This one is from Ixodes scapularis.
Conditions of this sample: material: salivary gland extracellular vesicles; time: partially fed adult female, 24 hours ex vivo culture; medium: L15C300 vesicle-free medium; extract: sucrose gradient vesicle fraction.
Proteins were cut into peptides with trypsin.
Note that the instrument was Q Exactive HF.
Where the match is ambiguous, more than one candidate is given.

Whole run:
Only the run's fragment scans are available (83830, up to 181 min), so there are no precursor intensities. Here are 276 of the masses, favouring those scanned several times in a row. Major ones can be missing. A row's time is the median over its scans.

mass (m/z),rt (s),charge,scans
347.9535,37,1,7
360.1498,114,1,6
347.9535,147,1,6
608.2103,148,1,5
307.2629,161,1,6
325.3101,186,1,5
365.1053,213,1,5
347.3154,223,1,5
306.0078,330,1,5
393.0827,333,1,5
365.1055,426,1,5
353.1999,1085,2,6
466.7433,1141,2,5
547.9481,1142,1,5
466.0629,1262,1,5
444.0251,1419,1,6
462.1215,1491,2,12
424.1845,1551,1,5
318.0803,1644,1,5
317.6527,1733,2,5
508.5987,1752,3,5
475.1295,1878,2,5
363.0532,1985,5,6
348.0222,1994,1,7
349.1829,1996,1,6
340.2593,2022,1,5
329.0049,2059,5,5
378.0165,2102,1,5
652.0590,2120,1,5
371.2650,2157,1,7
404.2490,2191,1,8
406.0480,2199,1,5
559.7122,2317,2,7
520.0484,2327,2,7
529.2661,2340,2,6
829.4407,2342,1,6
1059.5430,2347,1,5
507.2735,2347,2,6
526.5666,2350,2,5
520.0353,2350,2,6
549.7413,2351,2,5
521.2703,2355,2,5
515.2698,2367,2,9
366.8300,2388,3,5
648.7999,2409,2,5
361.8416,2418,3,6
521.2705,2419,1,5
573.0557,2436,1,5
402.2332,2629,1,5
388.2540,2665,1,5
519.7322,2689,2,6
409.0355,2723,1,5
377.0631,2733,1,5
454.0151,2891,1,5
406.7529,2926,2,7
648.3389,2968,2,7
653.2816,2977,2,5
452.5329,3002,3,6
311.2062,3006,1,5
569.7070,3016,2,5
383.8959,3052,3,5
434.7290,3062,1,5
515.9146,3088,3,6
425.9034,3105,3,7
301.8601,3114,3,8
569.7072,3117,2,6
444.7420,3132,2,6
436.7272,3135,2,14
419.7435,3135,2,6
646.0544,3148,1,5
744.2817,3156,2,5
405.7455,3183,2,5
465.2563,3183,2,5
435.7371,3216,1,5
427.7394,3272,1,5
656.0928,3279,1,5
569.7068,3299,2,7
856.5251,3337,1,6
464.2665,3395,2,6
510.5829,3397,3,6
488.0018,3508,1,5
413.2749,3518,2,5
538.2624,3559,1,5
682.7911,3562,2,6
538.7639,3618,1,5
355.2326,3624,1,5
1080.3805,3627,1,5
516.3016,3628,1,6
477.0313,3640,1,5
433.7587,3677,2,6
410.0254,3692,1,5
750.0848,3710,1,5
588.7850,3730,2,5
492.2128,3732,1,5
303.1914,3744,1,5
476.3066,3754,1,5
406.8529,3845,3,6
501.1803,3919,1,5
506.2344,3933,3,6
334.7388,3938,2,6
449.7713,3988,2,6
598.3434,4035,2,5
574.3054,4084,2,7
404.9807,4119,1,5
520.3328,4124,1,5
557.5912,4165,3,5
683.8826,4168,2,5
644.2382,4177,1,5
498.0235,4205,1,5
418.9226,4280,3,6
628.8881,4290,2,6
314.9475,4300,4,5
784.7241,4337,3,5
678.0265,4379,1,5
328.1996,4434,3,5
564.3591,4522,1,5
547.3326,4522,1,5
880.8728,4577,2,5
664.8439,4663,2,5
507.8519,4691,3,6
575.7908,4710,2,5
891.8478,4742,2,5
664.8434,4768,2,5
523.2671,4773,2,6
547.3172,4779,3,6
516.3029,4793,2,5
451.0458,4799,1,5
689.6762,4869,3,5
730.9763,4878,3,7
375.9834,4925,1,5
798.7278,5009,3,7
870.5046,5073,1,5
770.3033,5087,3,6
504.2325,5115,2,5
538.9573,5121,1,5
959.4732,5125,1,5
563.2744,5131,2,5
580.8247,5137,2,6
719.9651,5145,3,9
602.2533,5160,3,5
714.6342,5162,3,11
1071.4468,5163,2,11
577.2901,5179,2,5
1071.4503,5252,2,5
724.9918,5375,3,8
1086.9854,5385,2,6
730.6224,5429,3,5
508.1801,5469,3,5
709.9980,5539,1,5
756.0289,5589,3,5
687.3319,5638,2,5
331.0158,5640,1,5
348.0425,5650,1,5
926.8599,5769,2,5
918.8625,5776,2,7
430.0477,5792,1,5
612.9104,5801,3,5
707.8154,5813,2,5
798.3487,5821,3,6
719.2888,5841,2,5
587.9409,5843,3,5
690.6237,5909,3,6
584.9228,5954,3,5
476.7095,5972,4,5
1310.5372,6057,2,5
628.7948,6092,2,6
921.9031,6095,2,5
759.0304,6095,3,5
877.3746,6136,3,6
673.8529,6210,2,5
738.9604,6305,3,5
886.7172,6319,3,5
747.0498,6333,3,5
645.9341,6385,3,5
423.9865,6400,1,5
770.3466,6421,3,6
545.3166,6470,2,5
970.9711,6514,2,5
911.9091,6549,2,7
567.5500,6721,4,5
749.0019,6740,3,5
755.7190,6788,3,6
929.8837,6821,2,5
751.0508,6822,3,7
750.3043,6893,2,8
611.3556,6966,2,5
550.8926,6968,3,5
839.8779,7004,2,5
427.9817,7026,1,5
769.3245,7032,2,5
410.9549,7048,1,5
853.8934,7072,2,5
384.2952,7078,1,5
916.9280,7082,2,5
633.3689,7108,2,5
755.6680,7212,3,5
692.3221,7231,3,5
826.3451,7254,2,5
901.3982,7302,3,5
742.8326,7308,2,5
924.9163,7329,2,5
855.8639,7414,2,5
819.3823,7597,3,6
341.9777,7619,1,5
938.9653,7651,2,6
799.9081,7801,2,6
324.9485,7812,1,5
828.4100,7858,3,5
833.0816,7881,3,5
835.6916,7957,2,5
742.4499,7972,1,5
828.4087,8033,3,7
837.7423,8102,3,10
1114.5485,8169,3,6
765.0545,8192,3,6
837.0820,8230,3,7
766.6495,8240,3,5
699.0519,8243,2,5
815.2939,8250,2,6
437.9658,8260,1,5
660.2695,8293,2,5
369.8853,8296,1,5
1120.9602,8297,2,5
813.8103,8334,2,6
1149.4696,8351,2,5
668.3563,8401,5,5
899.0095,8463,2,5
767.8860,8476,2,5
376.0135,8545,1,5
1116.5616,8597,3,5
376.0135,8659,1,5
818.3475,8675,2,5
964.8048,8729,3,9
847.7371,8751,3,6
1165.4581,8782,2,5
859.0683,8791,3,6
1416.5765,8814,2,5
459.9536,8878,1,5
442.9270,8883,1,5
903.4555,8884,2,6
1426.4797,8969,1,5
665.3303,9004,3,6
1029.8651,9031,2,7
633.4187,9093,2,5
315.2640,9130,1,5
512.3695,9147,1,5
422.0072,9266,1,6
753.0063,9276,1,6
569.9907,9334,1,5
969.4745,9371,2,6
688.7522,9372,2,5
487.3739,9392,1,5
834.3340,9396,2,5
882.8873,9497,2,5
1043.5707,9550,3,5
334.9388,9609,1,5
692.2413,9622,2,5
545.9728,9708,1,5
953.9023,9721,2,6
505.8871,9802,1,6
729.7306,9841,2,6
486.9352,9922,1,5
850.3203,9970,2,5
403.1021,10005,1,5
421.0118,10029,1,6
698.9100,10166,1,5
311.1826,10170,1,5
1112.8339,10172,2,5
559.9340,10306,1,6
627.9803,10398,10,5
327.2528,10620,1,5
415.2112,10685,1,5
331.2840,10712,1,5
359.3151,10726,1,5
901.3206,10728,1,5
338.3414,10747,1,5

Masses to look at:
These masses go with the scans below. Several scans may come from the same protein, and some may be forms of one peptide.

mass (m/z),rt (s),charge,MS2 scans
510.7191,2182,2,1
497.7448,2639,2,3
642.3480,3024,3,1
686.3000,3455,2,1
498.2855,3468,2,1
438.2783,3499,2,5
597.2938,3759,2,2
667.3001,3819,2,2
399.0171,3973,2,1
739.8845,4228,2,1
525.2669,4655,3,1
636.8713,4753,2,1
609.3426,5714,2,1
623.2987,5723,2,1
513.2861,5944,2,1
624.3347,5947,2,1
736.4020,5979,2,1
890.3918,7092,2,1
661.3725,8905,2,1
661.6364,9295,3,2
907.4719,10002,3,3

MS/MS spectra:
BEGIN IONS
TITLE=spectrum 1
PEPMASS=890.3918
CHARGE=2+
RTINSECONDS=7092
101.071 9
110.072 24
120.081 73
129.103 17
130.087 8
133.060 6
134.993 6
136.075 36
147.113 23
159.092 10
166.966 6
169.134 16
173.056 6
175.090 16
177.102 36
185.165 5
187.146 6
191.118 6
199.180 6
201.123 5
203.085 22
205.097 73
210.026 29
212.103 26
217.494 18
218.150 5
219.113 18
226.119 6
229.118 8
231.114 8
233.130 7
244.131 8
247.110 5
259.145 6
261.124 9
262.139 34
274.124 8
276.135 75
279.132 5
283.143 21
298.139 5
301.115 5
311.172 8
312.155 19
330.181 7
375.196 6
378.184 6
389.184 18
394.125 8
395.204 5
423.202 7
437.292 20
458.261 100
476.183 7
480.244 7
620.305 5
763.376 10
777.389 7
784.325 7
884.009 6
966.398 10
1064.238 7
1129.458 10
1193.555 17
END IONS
Putative peptide: GFAFVEYDDYDPVDK [99%]
From: Putative rna-binding protein musashi/mrna cleavage and polyadenylation factor i complex (A0A4D5S0F6)
What each peak is: {"y_4": 458.261, "b_3": 276.135, "imm F": 120.081, "b_2": 205.097, "a_2": 177.102, "imm Y": 136.075, "y_2": 262.139, "y_1": 147.113, "internal-DPV": 312.155, "internal-FA": 219.113, "y_1-18": 129.103, "y_9": 1129.458, "y_8": 966.398, "y_2-18": 244.131, "internal-YDD": 394.125, "y_1-17": 130.087, "internal-VE": 229.118, "b_4": 423.202, "internal-FA-28": 191.118, "internal-VE-28": 201.123}

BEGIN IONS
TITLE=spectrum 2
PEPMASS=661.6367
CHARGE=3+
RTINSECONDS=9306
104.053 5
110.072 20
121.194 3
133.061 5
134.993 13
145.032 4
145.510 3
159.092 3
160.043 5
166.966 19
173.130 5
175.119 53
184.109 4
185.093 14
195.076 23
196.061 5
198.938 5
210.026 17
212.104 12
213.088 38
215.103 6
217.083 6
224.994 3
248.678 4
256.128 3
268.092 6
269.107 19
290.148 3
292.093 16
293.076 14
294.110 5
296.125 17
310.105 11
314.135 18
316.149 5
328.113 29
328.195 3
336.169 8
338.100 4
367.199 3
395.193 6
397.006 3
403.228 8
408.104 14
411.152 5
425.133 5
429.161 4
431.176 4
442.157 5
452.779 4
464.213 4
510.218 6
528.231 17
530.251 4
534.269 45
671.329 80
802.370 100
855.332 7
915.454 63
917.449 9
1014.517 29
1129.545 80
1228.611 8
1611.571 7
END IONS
Putative peptide: NPDDPDTVDVIMHMLDR [99%]
From: Filaggrin-2 (FLG2, Q5D862, Homo sapiens), a common contaminant
What each peak is: {"y_6": 802.370, "y_9": 1129.545, "y_5": 671.329, "y_7": 915.454, "y_1": 175.119, "y_4": 534.269, "internal-PD": 213.088, "internal-PDD": 328.113, "y_8": 1014.517, "b_2-17": 195.076, "imm H": 110.072, "internal-MH": 269.107, "internal-PDT": 314.135, "internal-PDTVD": 528.231, "internal-PDT-18": 296.125, "internal-PD-28": 185.093, "b_2": 212.104, "b_3-17": 310.105, "y_3": 403.228, "y_10": 1228.611, "y_5(2+)": 336.169, "internal-VD": 215.103, "internal-DT": 217.083, "internal-DTV": 316.149, "b_4": 442.157, "imm M": 104.053, "b_4-17": 425.133, "a_2": 184.109, "internal-DPDT": 429.161, "internal-DTVD": 431.176, "y_2": 290.148}

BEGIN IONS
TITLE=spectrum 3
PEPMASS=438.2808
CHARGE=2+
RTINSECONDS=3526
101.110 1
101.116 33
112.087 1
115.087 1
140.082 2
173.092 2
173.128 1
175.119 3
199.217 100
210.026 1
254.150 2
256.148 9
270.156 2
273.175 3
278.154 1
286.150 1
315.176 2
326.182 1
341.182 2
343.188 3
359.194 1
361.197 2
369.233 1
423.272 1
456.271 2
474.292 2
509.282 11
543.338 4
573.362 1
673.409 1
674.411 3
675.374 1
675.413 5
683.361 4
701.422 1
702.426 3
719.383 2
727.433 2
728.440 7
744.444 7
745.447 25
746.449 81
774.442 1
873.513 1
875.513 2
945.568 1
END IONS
Putative peptide: unknown

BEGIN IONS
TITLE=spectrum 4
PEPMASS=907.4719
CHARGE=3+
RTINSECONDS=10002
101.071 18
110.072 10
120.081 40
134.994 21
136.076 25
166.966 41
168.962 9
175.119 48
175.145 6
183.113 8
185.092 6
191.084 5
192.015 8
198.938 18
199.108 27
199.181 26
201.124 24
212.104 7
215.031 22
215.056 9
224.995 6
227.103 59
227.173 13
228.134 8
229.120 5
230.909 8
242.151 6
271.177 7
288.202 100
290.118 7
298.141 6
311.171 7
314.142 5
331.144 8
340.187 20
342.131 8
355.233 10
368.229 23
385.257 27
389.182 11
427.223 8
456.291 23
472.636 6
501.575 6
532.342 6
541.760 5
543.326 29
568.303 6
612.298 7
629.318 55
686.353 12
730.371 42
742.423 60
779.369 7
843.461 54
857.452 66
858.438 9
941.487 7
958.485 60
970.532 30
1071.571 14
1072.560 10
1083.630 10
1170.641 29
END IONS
Putative peptide: ILQVYDSGTVFSPEILDITPEDLR [90%]
From: 60S acidic ribosomal protein P0 (8030270, B7PRG2)
What each peak is: {"y_2": 288.202, "y_8": 958.485, "y_5": 629.318, "y_7": 843.461, "y_1": 175.119, "y_6": 730.371, "imm F": 120.081, "a_2": 199.181, "imm Y": 136.076, "internal-PEI": 340.187, "imm Q": 101.071, "y_9": 1071.571, "b_2": 227.173, "b_3": 355.233, "b_8-18": 858.438, "internal-PED": 342.131, "y_2-17": 271.177, "y_5-17": 612.298}

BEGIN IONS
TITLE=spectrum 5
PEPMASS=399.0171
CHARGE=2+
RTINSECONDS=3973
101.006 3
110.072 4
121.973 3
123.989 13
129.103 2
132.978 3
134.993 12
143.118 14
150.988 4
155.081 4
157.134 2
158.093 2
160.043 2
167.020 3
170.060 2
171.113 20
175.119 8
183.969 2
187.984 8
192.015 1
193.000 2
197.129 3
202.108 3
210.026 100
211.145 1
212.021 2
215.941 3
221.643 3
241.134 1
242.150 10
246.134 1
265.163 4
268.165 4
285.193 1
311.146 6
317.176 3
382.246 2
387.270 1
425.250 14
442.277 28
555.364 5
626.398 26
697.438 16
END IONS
Putative peptide: no reliable match
Several fragments fit a peptide of similar m/z: VAALPGLR, 2+, precursor 398.76. Ions: b_2 171.113, y_1 175.119, b_3 242.150, y_4 442.277, y_5 555.364, y_6 626.398, y_7 697.438

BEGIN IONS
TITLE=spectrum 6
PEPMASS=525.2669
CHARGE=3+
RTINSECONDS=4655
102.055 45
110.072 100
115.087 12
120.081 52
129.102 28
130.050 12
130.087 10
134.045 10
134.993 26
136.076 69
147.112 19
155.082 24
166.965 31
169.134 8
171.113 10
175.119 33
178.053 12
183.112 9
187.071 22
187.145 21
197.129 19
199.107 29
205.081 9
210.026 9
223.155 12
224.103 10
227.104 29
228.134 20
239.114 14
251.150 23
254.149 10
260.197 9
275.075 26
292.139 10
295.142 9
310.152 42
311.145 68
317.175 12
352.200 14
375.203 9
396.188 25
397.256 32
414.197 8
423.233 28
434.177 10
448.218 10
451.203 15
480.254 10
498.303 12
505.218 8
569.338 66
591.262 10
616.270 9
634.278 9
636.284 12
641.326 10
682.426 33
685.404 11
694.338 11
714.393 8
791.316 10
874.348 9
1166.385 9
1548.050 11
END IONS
Putative peptide: TPGSAYGEEIATHIK [99%]
From: adenylate kinase (A0A4D5RND2)
What each peak is: {"imm H": 110.072, "imm Y": 136.076, "y_5": 569.338, "imm E": 102.055, "internal-ATH": 310.152, "y_6": 682.426, "y_3": 397.256, "b_2": 199.107, "y_1-18": 129.102, "internal-IATH": 423.233, "b_5-18": 396.188, "a_3": 228.134, "y_1": 147.112, "internal-THI": 352.200, "y_4": 498.303, "a_2": 171.113, "internal-ATH-18": 292.139, "y_1-17": 130.087, "b_7-18": 616.270, "y_2": 260.197, "b_7": 634.278, "b_9-18": 874.348, "b_5": 414.197}

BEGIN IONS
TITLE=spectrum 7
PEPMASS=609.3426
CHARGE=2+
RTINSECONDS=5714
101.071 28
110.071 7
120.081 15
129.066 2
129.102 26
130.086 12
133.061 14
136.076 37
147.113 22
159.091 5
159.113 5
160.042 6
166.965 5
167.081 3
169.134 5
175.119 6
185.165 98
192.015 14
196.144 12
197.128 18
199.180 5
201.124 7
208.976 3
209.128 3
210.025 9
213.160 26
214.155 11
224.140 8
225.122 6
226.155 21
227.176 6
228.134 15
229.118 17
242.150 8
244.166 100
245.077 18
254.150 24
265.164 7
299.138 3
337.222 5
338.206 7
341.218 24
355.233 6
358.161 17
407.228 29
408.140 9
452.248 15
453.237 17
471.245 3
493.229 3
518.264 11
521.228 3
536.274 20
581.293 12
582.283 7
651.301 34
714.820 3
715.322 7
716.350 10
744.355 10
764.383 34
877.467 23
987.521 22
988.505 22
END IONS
Putative peptide: LVQLLDEYPK [99%]
From: 60S acidic ribosomal protein P0 (8030270, B7PRG2)
What each peak is: {"y_2": 244.166, "a_2": 185.165, "imm Y": 136.076, "y_6": 764.383, "y_5": 651.301, "y_3": 407.228, "imm Q": 101.071, "y_1-18": 129.102, "b_2": 213.160, "b_3": 341.218, "y_7": 877.467, "y_1": 147.113, "y_8-17": 988.505, "y_8-18": 987.521, "y_2-18": 226.155, "y_4": 536.274, "internal-DE": 245.077, "internal-LDE": 358.161, "internal-LD": 229.118, "internal-VQ": 228.134, "y_1-17": 130.086, "y_4-18": 518.264, "internal-QL-28": 214.155, "internal-DEY": 408.140, "internal-QL": 242.150, "internal-LD-28": 201.124, "internal-LL": 227.176, "internal-QLL": 355.233, "internal-LL-28": 199.180, "internal-LLDE": 471.245, "internal-LDEY": 521.228}

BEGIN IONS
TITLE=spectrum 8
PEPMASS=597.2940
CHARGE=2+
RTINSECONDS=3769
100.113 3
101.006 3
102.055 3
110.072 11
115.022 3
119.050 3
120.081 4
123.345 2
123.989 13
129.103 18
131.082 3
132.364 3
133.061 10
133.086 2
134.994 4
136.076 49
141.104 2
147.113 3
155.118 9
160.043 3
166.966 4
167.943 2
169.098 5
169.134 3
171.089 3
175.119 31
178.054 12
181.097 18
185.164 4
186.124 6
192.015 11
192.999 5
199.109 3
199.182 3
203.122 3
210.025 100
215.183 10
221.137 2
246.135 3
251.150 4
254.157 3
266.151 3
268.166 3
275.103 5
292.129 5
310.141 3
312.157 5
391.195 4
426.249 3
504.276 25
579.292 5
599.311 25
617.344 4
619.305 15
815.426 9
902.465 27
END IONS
Putative peptide: YQSPVDISER [99%]
From: carbonic anhydrase (A0A4D5RKM1)
What each peak is: {"imm Y": 136.076, "y_1": 175.119, "y_8": 902.465, "y_4": 504.276, "y_5": 619.305, "y_7": 815.426, "internal-PVD": 312.157, "b_2": 292.129, "b_2-17": 275.103, "y_3": 391.195, "imm E": 102.055}

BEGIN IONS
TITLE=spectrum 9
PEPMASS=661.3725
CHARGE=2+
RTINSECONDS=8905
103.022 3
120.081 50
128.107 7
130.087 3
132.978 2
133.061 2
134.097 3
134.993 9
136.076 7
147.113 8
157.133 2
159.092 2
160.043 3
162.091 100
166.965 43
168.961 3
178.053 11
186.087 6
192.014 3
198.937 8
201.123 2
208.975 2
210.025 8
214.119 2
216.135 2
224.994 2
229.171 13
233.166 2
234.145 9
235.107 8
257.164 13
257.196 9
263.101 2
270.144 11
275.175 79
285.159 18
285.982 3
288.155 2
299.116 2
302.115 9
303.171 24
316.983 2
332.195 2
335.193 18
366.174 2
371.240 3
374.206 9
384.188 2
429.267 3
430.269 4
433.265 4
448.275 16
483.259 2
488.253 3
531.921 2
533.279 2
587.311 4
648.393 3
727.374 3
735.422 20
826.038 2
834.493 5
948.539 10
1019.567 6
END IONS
Putative peptide: [Acetyl]-FLANVSTVLTSK [90%]
What each peak is: {"a_1": 162.091, "a_2": 275.175, "imm F": 120.081, "b_2": 303.171, "y_7": 735.422, "b_2-18": 285.159, "y_3": 335.193, "y_4": 448.275, "internal-VST-18": 270.144, "y_9": 948.539, "y_2": 234.145, "b_3": 374.206, "y_1": 147.113, "y_10": 1019.567, "internal-AN": 186.087, "y_8": 834.493, "b_5": 587.311, "y_4-18": 430.269, "y_6": 648.393, "y_1-17": 130.087, "b_4": 488.253, "internal-VST": 288.155, "internal-TV": 201.123, "y_2-18": 216.135, "internal-NV": 214.119}

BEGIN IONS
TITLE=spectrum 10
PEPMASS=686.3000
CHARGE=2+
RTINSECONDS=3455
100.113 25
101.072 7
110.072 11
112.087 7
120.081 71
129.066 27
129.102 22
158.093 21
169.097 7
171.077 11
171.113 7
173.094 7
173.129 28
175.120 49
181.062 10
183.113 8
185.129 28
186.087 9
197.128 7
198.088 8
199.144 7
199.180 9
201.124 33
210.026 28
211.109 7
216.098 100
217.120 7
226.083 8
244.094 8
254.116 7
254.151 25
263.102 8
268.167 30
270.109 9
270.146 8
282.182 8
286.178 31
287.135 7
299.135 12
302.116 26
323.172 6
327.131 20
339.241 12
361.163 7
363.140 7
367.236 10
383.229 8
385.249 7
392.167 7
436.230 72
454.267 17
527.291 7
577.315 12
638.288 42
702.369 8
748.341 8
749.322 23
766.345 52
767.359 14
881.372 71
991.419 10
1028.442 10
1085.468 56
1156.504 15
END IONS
Putative peptide: TNAGFDQSDFNR [99%]
From: Putative conserved secreted protein (A0A4D5S3K1)
What each peak is: {"b_2": 216.098, "y_3": 436.230, "y_7": 881.372, "imm F": 120.081, "y_9": 1085.468, "y_6": 766.345, "y_1": 175.120, "y_5": 638.288, "internal-AG": 129.066, "y_6-17": 749.322, "y_1-17": 158.093, "b_4-17": 327.131, "y_10": 1156.504, "y_8": 1028.442, "internal-NA": 186.087, "b_3-17": 270.109, "internal-DQ": 244.094, "y_6-18": 748.341, "b_2-18": 198.088, "internal-FD": 263.102, "b_3": 287.135, "imm R-17": 112.087, "imm Q": 101.072}

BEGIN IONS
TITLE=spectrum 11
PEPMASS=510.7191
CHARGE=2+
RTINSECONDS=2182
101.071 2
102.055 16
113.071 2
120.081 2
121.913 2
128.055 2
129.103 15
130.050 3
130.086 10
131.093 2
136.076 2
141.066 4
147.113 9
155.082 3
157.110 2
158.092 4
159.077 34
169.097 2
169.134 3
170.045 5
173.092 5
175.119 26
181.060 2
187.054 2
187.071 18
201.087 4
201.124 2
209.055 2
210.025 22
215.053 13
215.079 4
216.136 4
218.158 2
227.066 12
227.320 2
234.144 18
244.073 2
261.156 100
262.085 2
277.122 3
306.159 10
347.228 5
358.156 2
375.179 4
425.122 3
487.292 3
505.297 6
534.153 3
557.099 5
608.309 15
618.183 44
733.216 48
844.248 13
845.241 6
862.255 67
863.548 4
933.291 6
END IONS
Putative peptide: [-17.0265]-QDGECGTLSK [90%]
From: Filaggrin-2 (FLG2, Q5D862, Homo sapiens), a common contaminant
What each peak is: {"y_2": 234.144, "imm E": 102.055, "y_6": 608.309, "y_1-18": 129.103, "b_2": 227.066, "y_1-17": 130.086, "y_1": 147.113, "y_5": 505.297, "y_3": 347.228, "y_2-18": 216.136, "y_5-18": 487.292, "imm Q": 101.071, "b_2-18": 209.055}

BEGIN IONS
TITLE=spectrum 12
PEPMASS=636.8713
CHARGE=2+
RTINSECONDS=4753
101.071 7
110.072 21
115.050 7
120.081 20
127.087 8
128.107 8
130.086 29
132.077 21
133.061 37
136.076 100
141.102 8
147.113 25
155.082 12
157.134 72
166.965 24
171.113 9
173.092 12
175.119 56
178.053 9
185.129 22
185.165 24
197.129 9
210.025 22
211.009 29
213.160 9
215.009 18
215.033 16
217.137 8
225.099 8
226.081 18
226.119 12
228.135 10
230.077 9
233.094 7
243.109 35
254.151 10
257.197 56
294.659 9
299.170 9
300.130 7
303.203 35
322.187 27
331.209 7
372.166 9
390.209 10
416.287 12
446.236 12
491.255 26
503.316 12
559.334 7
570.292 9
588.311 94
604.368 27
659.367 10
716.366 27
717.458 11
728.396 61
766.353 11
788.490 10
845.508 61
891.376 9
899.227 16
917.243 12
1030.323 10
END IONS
Putative peptide: AINQGALTSIGVK via the M+1 peak [99%]
From: Proteasome subunit alpha type (8036174, B7Q5F6)
What each peak is: {"a_2": 157.134, "y_9": 845.508, "y_3": 303.203, "y_1-17": 130.086, "y_6": 604.368, "y_1": 147.113, "b_2": 185.129, "y_5": 503.316, "y_4": 416.287, "y_7": 717.458, "y_8": 788.490, "b_3": 299.170, "internal-NQG": 300.130, "imm Q": 101.071}

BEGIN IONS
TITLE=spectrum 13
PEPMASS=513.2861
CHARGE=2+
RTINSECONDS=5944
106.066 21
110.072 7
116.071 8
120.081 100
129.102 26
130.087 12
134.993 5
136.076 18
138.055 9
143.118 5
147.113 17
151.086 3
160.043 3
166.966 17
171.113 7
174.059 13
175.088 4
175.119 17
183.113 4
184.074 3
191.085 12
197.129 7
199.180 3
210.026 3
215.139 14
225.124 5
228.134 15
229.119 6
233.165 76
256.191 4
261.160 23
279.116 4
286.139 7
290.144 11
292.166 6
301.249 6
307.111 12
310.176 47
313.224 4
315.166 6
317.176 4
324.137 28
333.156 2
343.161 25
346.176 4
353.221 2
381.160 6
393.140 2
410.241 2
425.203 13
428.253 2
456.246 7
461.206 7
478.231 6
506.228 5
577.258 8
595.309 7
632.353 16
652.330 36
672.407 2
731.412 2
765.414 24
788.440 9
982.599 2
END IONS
Putative peptide: LFIGGLDYK [99%]
From: Putative rna-binding protein musashi/mrna cleavage and polyadenylation factor i complex (A0A4D5S0F6)
What each peak is: {"imm F": 120.081, "a_2": 233.165, "y_2": 310.176, "y_6": 652.330, "y_1-18": 129.102, "internal-GGLD": 343.161, "y_7": 765.414, "b_2": 261.160, "imm Y": 136.076, "y_1": 147.113, "internal-IGG": 228.134, "y_3": 425.203, "y_1-17": 130.087, "internal-IG": 171.113, "internal-GLD": 286.139, "y_5": 595.309, "internal-LD": 229.119, "y_2-18": 292.166, "internal-IG-28": 143.118}

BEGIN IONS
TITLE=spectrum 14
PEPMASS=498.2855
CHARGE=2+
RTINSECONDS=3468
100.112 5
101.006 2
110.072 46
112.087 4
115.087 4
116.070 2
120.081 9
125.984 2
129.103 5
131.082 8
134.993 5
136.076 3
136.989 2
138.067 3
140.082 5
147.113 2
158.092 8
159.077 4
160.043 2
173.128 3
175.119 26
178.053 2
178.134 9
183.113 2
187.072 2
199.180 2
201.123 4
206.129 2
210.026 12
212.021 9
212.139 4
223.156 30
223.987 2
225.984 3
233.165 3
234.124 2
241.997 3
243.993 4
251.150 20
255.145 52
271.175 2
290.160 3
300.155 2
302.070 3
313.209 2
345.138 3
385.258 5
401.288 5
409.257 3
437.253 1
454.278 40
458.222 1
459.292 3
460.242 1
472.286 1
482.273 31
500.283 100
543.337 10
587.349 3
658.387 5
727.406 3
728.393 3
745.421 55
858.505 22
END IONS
Putative peptide: HLSAGELLR [99%]
From: adenylate kinase (A0A4D5RND2)
What each peak is: {"y_7": 745.421, "imm H": 110.072, "a_2": 223.156, "y_1": 175.119, "y_8": 858.505, "b_2": 251.150, "y_1-17": 158.092, "y_3": 401.288, "y_6": 658.387, "imm R-17": 112.087, "y_7-18": 727.406, "y_7-17": 728.393, "y_5": 587.349, "y_2-17": 271.175, "internal-GEL": 300.155}

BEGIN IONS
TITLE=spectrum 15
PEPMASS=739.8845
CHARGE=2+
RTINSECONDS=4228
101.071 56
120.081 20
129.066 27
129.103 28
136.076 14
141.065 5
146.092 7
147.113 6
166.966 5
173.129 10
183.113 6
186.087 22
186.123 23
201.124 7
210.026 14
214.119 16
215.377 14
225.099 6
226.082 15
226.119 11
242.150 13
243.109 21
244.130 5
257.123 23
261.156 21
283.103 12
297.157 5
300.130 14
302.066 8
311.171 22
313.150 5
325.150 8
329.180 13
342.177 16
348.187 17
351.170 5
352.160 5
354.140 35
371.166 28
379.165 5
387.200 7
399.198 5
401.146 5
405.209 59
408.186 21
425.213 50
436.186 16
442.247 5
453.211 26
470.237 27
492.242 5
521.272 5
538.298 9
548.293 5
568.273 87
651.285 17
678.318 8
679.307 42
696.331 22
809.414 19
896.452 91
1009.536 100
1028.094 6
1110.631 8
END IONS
Putative peptide: AGQNVISLQYGSNK [99%]
From: Transgelin (8036235, B7Q5L2)
What each peak is: {"y_9": 1009.536, "y_8": 896.452, "y_5": 568.273, "y_4": 405.209, "a_2": 101.071, "y_6-17": 679.307, "b_4-17": 354.140, "b_4": 371.166, "y_1-18": 129.103, "b_5": 470.237, "b_2": 129.066, "b_5-17": 453.211, "internal-NV-28": 186.123, "b_3": 257.123, "internal-GQ": 186.087, "y_6": 696.331, "internal-SLQ-18": 311.171, "y_2": 261.156, "internal-QN": 243.109, "y_7": 809.414, "y_3": 348.187, "internal-QNV": 342.177, "internal-NV": 214.119, "internal-QYGS": 436.186, "imm Y": 136.076, "internal-GQN": 300.130, "internal-LQ": 242.150, "internal-SLQ": 329.180, "internal-IS-28": 173.129, "y_6-18": 678.318, "y_4-18": 387.200, "internal-IS": 201.124, "internal-IS-18": 183.113, "y_1": 147.113, "y_2-17": 244.130, "internal-SLQY": 492.242, "internal-GQNV": 399.198}

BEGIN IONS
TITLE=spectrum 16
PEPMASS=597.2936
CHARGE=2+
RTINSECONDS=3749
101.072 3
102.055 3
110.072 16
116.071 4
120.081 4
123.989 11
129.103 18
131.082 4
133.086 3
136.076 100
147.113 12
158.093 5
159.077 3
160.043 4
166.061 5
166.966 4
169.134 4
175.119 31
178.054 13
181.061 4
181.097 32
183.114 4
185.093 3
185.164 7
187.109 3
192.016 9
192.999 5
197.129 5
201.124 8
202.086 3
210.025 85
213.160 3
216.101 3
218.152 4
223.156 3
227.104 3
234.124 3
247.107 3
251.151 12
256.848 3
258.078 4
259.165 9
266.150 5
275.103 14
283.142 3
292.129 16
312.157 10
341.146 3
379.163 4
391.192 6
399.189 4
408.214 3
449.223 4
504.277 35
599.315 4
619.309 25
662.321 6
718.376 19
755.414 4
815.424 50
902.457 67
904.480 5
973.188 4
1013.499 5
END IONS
Same precursor as scan 8 and at about the same time. The peaks in common include that scan's b_2, y_1, y_3, y_4, y_5, y_7 and y_8.
Putative peptide: YQSPVDISER [99%]
From: carbonic anhydrase (A0A4D5RKM1)
What each peak is: {"imm Y": 136.076, "y_8": 902.457, "y_7": 815.424, "y_4": 504.277, "y_1": 175.119, "y_5": 619.309, "y_6": 718.376, "b_2": 292.129, "b_2-17": 275.103, "internal-PVD": 312.157, "internal-IS": 201.124, "y_3": 391.192, "y_9-17": 1013.499, "y_1-17": 158.093, "internal-PV": 197.129, "internal-SPVD": 399.189, "internal-PV-28": 169.134, "b_3": 379.163, "internal-IS-18": 183.114, "y_7(2+)": 408.214, "imm E": 102.055, "imm Q": 101.072, "internal-SP": 185.093}

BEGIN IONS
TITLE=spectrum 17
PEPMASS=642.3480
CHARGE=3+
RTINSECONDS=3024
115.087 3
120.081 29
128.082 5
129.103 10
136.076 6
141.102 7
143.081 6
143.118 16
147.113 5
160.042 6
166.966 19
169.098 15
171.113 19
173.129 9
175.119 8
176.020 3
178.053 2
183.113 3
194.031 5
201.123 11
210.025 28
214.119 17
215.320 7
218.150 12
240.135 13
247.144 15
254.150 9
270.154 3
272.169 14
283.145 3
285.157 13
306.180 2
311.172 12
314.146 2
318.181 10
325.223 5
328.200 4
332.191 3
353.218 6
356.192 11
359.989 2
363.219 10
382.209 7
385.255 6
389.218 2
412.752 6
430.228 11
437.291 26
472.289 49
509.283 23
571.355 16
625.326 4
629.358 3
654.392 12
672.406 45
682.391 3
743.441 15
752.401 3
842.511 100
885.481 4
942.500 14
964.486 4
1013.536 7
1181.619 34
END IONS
Putative peptide: FVAAAAAAAPAAGGGAAAKPDAK [99%]
From: 60S acidic ribosomal protein P0 (8030270, B7PRG2)
What each peak is: {"y_14": 1181.619, "imm F": 120.081, "internal-AAA": 214.119, "b_2": 247.144, "y_11": 942.500, "internal-AAAA": 285.157, "internal-AAP": 240.135, "y_2": 218.150, "internal-AAAP": 311.172, "y_2-17": 201.123, "y_4": 430.228, "y_1-18": 129.103, "b_3": 318.181, "y_12": 1013.536, "y_1": 147.113, "y_10": 885.481, "y_7-18": 682.391, "y_6": 629.358, "b_4": 389.218, "y_6-18(2+)": 306.180}

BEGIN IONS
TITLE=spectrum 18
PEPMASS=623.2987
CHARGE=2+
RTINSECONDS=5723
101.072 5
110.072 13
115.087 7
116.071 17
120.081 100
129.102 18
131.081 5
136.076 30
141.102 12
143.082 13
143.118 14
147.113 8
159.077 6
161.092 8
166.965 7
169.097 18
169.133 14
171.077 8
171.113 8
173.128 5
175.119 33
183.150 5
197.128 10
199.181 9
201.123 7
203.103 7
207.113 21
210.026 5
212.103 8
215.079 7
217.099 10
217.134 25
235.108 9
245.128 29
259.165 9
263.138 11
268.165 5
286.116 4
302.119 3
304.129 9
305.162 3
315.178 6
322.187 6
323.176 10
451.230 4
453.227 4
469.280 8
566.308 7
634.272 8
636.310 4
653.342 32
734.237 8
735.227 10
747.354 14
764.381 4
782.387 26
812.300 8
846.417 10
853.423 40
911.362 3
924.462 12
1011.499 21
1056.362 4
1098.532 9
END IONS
Putative peptide: FSSAAESIMFR [99%]
From: Methylthioadenosine phosphorylase MTAP, putative (IscW_ISCW009267, B7Q0Y4)
What each peak is: {"imm F": 120.081, "y_7": 853.423, "y_1": 175.119, "y_5": 653.342, "y_6": 782.387, "y_9": 1011.499, "a_2": 207.113, "internal-AA": 143.082, "y_8": 924.462, "b_2-18": 217.099, "b_2": 235.108, "y_10": 1098.532, "b_3-18": 304.129, "internal-AA-28": 115.087, "internal-SI": 201.123, "y_4": 566.308, "internal-SA": 159.077, "y_2": 322.187, "internal-SA-28": 131.081, "internal-SI-28": 173.128, "y_6-18": 764.381, "y_5-17": 636.310, "y_3": 453.227, "y_2-17": 305.162}

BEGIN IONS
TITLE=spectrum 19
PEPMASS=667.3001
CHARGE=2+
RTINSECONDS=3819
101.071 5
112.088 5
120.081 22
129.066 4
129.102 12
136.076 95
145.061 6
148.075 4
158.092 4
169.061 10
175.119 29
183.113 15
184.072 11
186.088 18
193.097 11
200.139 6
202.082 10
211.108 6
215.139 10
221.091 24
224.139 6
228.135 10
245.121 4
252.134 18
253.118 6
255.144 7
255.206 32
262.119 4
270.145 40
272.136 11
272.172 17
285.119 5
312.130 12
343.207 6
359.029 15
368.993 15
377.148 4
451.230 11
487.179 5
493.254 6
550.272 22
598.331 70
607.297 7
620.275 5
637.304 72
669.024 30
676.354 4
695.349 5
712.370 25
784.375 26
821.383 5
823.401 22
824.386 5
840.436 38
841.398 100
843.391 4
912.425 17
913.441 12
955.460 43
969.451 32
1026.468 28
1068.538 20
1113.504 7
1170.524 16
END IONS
Putative peptide: YGSGGAGFSGGFNR [99%]
From: Putative conserved secreted protein (A0A4D5S3K1)
What each peak is: {"y_8": 841.398, "imm Y": 136.076, "y_6": 637.304, "y_10": 969.451, "y_1": 175.119, "y_11": 1026.468, "y_7": 784.375, "b_2": 221.091, "imm F": 120.081, "y_5": 550.272, "internal-GGA": 186.088, "y_9": 912.425, "y_13": 1170.524, "a_2": 193.097, "y_2-17": 272.136, "internal-GSG-18": 184.072, "internal-GSG": 202.082, "y_12": 1113.504, "internal-GS": 145.061, "y_4": 493.254, "y_6-17": 620.275, "internal-GA-28": 101.071, "imm R-17": 112.088, "internal-GA": 129.066, "internal-FN": 262.119, "y_1-17": 158.092}

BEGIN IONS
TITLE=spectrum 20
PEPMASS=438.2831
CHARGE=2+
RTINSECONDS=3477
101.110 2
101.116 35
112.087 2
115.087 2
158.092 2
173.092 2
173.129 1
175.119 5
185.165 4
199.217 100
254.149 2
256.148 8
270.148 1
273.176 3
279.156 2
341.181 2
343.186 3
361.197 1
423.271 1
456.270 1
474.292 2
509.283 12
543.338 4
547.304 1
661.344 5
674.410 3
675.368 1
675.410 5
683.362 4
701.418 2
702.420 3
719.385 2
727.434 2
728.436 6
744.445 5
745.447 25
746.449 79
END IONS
Putative peptide: no confident match

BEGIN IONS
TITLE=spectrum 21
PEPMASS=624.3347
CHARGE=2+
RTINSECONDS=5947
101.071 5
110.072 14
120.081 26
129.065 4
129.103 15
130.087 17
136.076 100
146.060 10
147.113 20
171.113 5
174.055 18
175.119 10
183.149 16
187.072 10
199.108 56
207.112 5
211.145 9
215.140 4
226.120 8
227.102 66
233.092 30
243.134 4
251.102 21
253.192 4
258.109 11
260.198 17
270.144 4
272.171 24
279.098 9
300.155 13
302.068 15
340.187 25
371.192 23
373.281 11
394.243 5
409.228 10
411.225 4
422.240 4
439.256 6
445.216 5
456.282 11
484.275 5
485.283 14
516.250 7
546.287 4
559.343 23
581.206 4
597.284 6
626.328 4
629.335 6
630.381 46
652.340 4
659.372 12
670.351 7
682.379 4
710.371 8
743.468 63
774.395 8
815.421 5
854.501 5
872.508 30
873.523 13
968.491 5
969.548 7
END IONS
Putative peptide: YDPELAGELLK [90%]
From: Transgelin (8036235, B7Q5L2)
What each peak is: {"imm Y": 136.076, "y_7": 743.468, "y_6": 630.381, "y_8": 872.508, "internal-PEL": 340.187, "y_5": 559.343, "internal-ELAG": 371.192, "a_2": 251.102, "y_1": 147.113, "y_2": 260.198, "y_1-17": 130.087, "y_1-18": 129.103, "y_9(2+)": 485.283, "internal-GEL": 300.155, "y_3": 373.281, "internal-AGE": 258.109, "b_2": 279.098, "internal-PELAGE": 597.284, "y_8-18": 854.501, "internal-PELA": 411.225}

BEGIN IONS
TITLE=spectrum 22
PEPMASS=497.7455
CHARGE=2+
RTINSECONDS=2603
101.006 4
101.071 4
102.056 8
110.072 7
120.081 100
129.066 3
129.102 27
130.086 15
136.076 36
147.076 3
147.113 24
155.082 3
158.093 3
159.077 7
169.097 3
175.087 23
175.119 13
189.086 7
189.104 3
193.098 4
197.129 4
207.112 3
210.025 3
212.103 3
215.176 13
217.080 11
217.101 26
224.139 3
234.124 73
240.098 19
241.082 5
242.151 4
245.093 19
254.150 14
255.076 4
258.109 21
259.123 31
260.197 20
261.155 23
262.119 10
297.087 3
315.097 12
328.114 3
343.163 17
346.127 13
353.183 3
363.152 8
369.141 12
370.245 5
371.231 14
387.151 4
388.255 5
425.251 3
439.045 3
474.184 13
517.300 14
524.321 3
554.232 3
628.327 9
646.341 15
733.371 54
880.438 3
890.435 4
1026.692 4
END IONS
Putative peptide: NFSEEQLK [99%]
From: Transgelin (8036235, B7Q5L2)
What each peak is: {"imm F": 120.081, "a_2": 234.124, "y_6": 733.371, "y_1-18": 129.102, "y_1": 147.113, "internal-EQ": 258.109, "y_2": 260.197, "internal-EQ-18": 240.098, "b_2-17": 245.093, "y_1-17": 130.086, "y_5": 646.341, "y_3-17": 371.231, "y_4": 517.300, "internal-SEEQ": 474.184, "internal-SEE": 346.127, "internal-EEQ-18": 369.141, "internal-SE": 217.080, "b_2": 262.119, "y_5-18": 628.327, "imm E": 102.056, "internal-SE-28": 189.086, "y_3": 388.255, "y_3-18": 370.245, "imm Q": 101.071, "internal-QL": 242.151, "internal-EEQ": 387.151, "y_7": 880.438, "internal-SEE-18": 328.114}

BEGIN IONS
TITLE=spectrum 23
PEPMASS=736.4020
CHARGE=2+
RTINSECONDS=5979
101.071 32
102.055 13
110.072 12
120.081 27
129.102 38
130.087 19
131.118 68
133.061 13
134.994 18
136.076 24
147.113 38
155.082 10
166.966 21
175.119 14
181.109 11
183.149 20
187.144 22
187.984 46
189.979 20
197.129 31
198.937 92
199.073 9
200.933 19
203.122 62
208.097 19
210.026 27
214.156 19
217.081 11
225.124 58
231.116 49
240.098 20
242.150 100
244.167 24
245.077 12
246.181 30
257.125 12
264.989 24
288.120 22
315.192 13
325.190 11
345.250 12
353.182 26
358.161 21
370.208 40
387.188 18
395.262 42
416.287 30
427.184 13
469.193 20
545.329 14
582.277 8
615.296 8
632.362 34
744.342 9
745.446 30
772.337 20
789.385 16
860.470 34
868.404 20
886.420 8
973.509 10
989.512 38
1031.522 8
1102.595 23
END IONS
Putative peptide: LQQLEDLSEAVVK [99%]
From: Putative emp24/gp25l/p24 family of membrane trafficking (A0A4D5S243)
What each peak is: {"b_2": 242.150, "b_2-17": 225.124, "b_3": 370.208, "y_1": 147.113, "y_1-18": 129.102, "y_9": 989.512, "y_8": 860.470, "y_6": 632.362, "imm Q": 101.071, "y_4": 416.287, "y_7": 745.446, "y_2": 246.181, "b_3-17": 353.182, "y_10": 1102.595, "internal-SEA": 288.120, "internal-LED": 358.161, "a_2": 214.156, "y_1-17": 130.087, "internal-SEAV": 387.188, "y_5": 545.329, "imm E": 102.055, "y_3": 345.250}

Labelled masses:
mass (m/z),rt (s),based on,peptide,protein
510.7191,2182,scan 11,[-17.0265]-QDGECGTLSK,"FLG2 of Homo sapiens, a contaminant"
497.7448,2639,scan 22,NFSEEQLK,Transgelin (B7Q5L2)
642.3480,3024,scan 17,FVAAAAAAAPAAGGGAAAKPDAK,60S acidic ribosomal protein P0 (B7PRG2)
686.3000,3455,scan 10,TNAGFDQSDFNR,Putative conserved secreted protein (A0A4D5S3K1)
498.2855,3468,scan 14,HLSAGELLR,adenylate kinase (A0A4D5RND2)
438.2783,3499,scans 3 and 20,unknown,-
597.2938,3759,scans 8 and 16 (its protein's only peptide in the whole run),YQSPVDISER,carbonic anhydrase (A0A4D5RKM1) (rests on one peptide)
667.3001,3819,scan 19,YGSGGAGFSGGFNR,Putative conserved secreted protein (A0A4D5S3K1)
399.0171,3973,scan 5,unknown,-
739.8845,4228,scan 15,AGQNVISLQYGSNK,Transgelin (B7Q5L2)
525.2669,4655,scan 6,TPGSAYGEEIATHIK,adenylate kinase (A0A4D5RND2)
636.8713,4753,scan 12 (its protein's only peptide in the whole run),AINQGALTSIGVK via the M+1 peak,Proteasome subunit alpha type (B7Q5F6) (rests on one peptide)
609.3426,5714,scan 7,LVQLLDEYPK,60S acidic ribosomal protein P0 (B7PRG2)
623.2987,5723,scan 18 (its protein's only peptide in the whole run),FSSAAESIMFR,"Methylthioadenosine phosphorylase MTAP, putative (B7Q0Y4) (rests on one peptide)"
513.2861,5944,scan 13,LFIGGLDYK,Putative rna-binding protein musashi/mrna cleavage and polyadenylation factor i complex (A0A4D5S0F6)
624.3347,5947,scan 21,YDPELAGELLK,Transgelin (B7Q5L2)
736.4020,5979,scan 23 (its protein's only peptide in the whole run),LQQLEDLSEAVVK,Putative emp24/gp25l/p24 family of membrane trafficking (A0A4D5S243) (rests on one peptide)
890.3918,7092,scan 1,GFAFVEYDDYDPVDK,Putative rna-binding protein musashi/mrna cleavage and polyadenylation factor i complex (A0A4D5S0F6)
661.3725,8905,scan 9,[Acetyl]-FLANVSTVLTSK,-
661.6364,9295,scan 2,NPDDPDTVDVIMHMLDR,"FLG2 of Homo sapiens, a contaminant"
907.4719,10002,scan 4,ILQVYDSGTVFSPEILDITPEDLR,60S acidic ribosomal protein P0 (B7PRG2)

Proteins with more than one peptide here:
- Scans 1 and 13: 2 peptides of Putative rna-binding protein musashi/mrna cleavage and polyadenylation factor i complex (A0A4D5S0F6). These scans cover residues 62-70 and 193-207 of its 355 residues.
- Scans 2 and 11: 2 peptides of Filaggrin-2 (FLG2, Q5D862, Homo sapiens), a common contaminant. These scans cover residues 21-30 and 47-63 of its 2391 residues.
- Scans 4, 7 and 17: 3 peptides of 60S acidic ribosomal protein P0 (8030270, B7PRG2). These scans cover residues 17-26, 189-212 and 275-297 of its 319 residues.
- Scans 6 and 14: 2 peptides of adenylate kinase (A0A4D5RND2). These scans cover residues 106-114 and 119-133 of its 267 residues.
- Scans 10 and 19: 2 peptides of Putative conserved secreted protein (A0A4D5S3K1). These scans cover residues 94-119 of its 136 residues.
- Scans 15, 21 and 22: 3 peptides of Transgelin (8036235, B7Q5L2). These scans cover residues 23-33 and 154-175 of its 190 residues.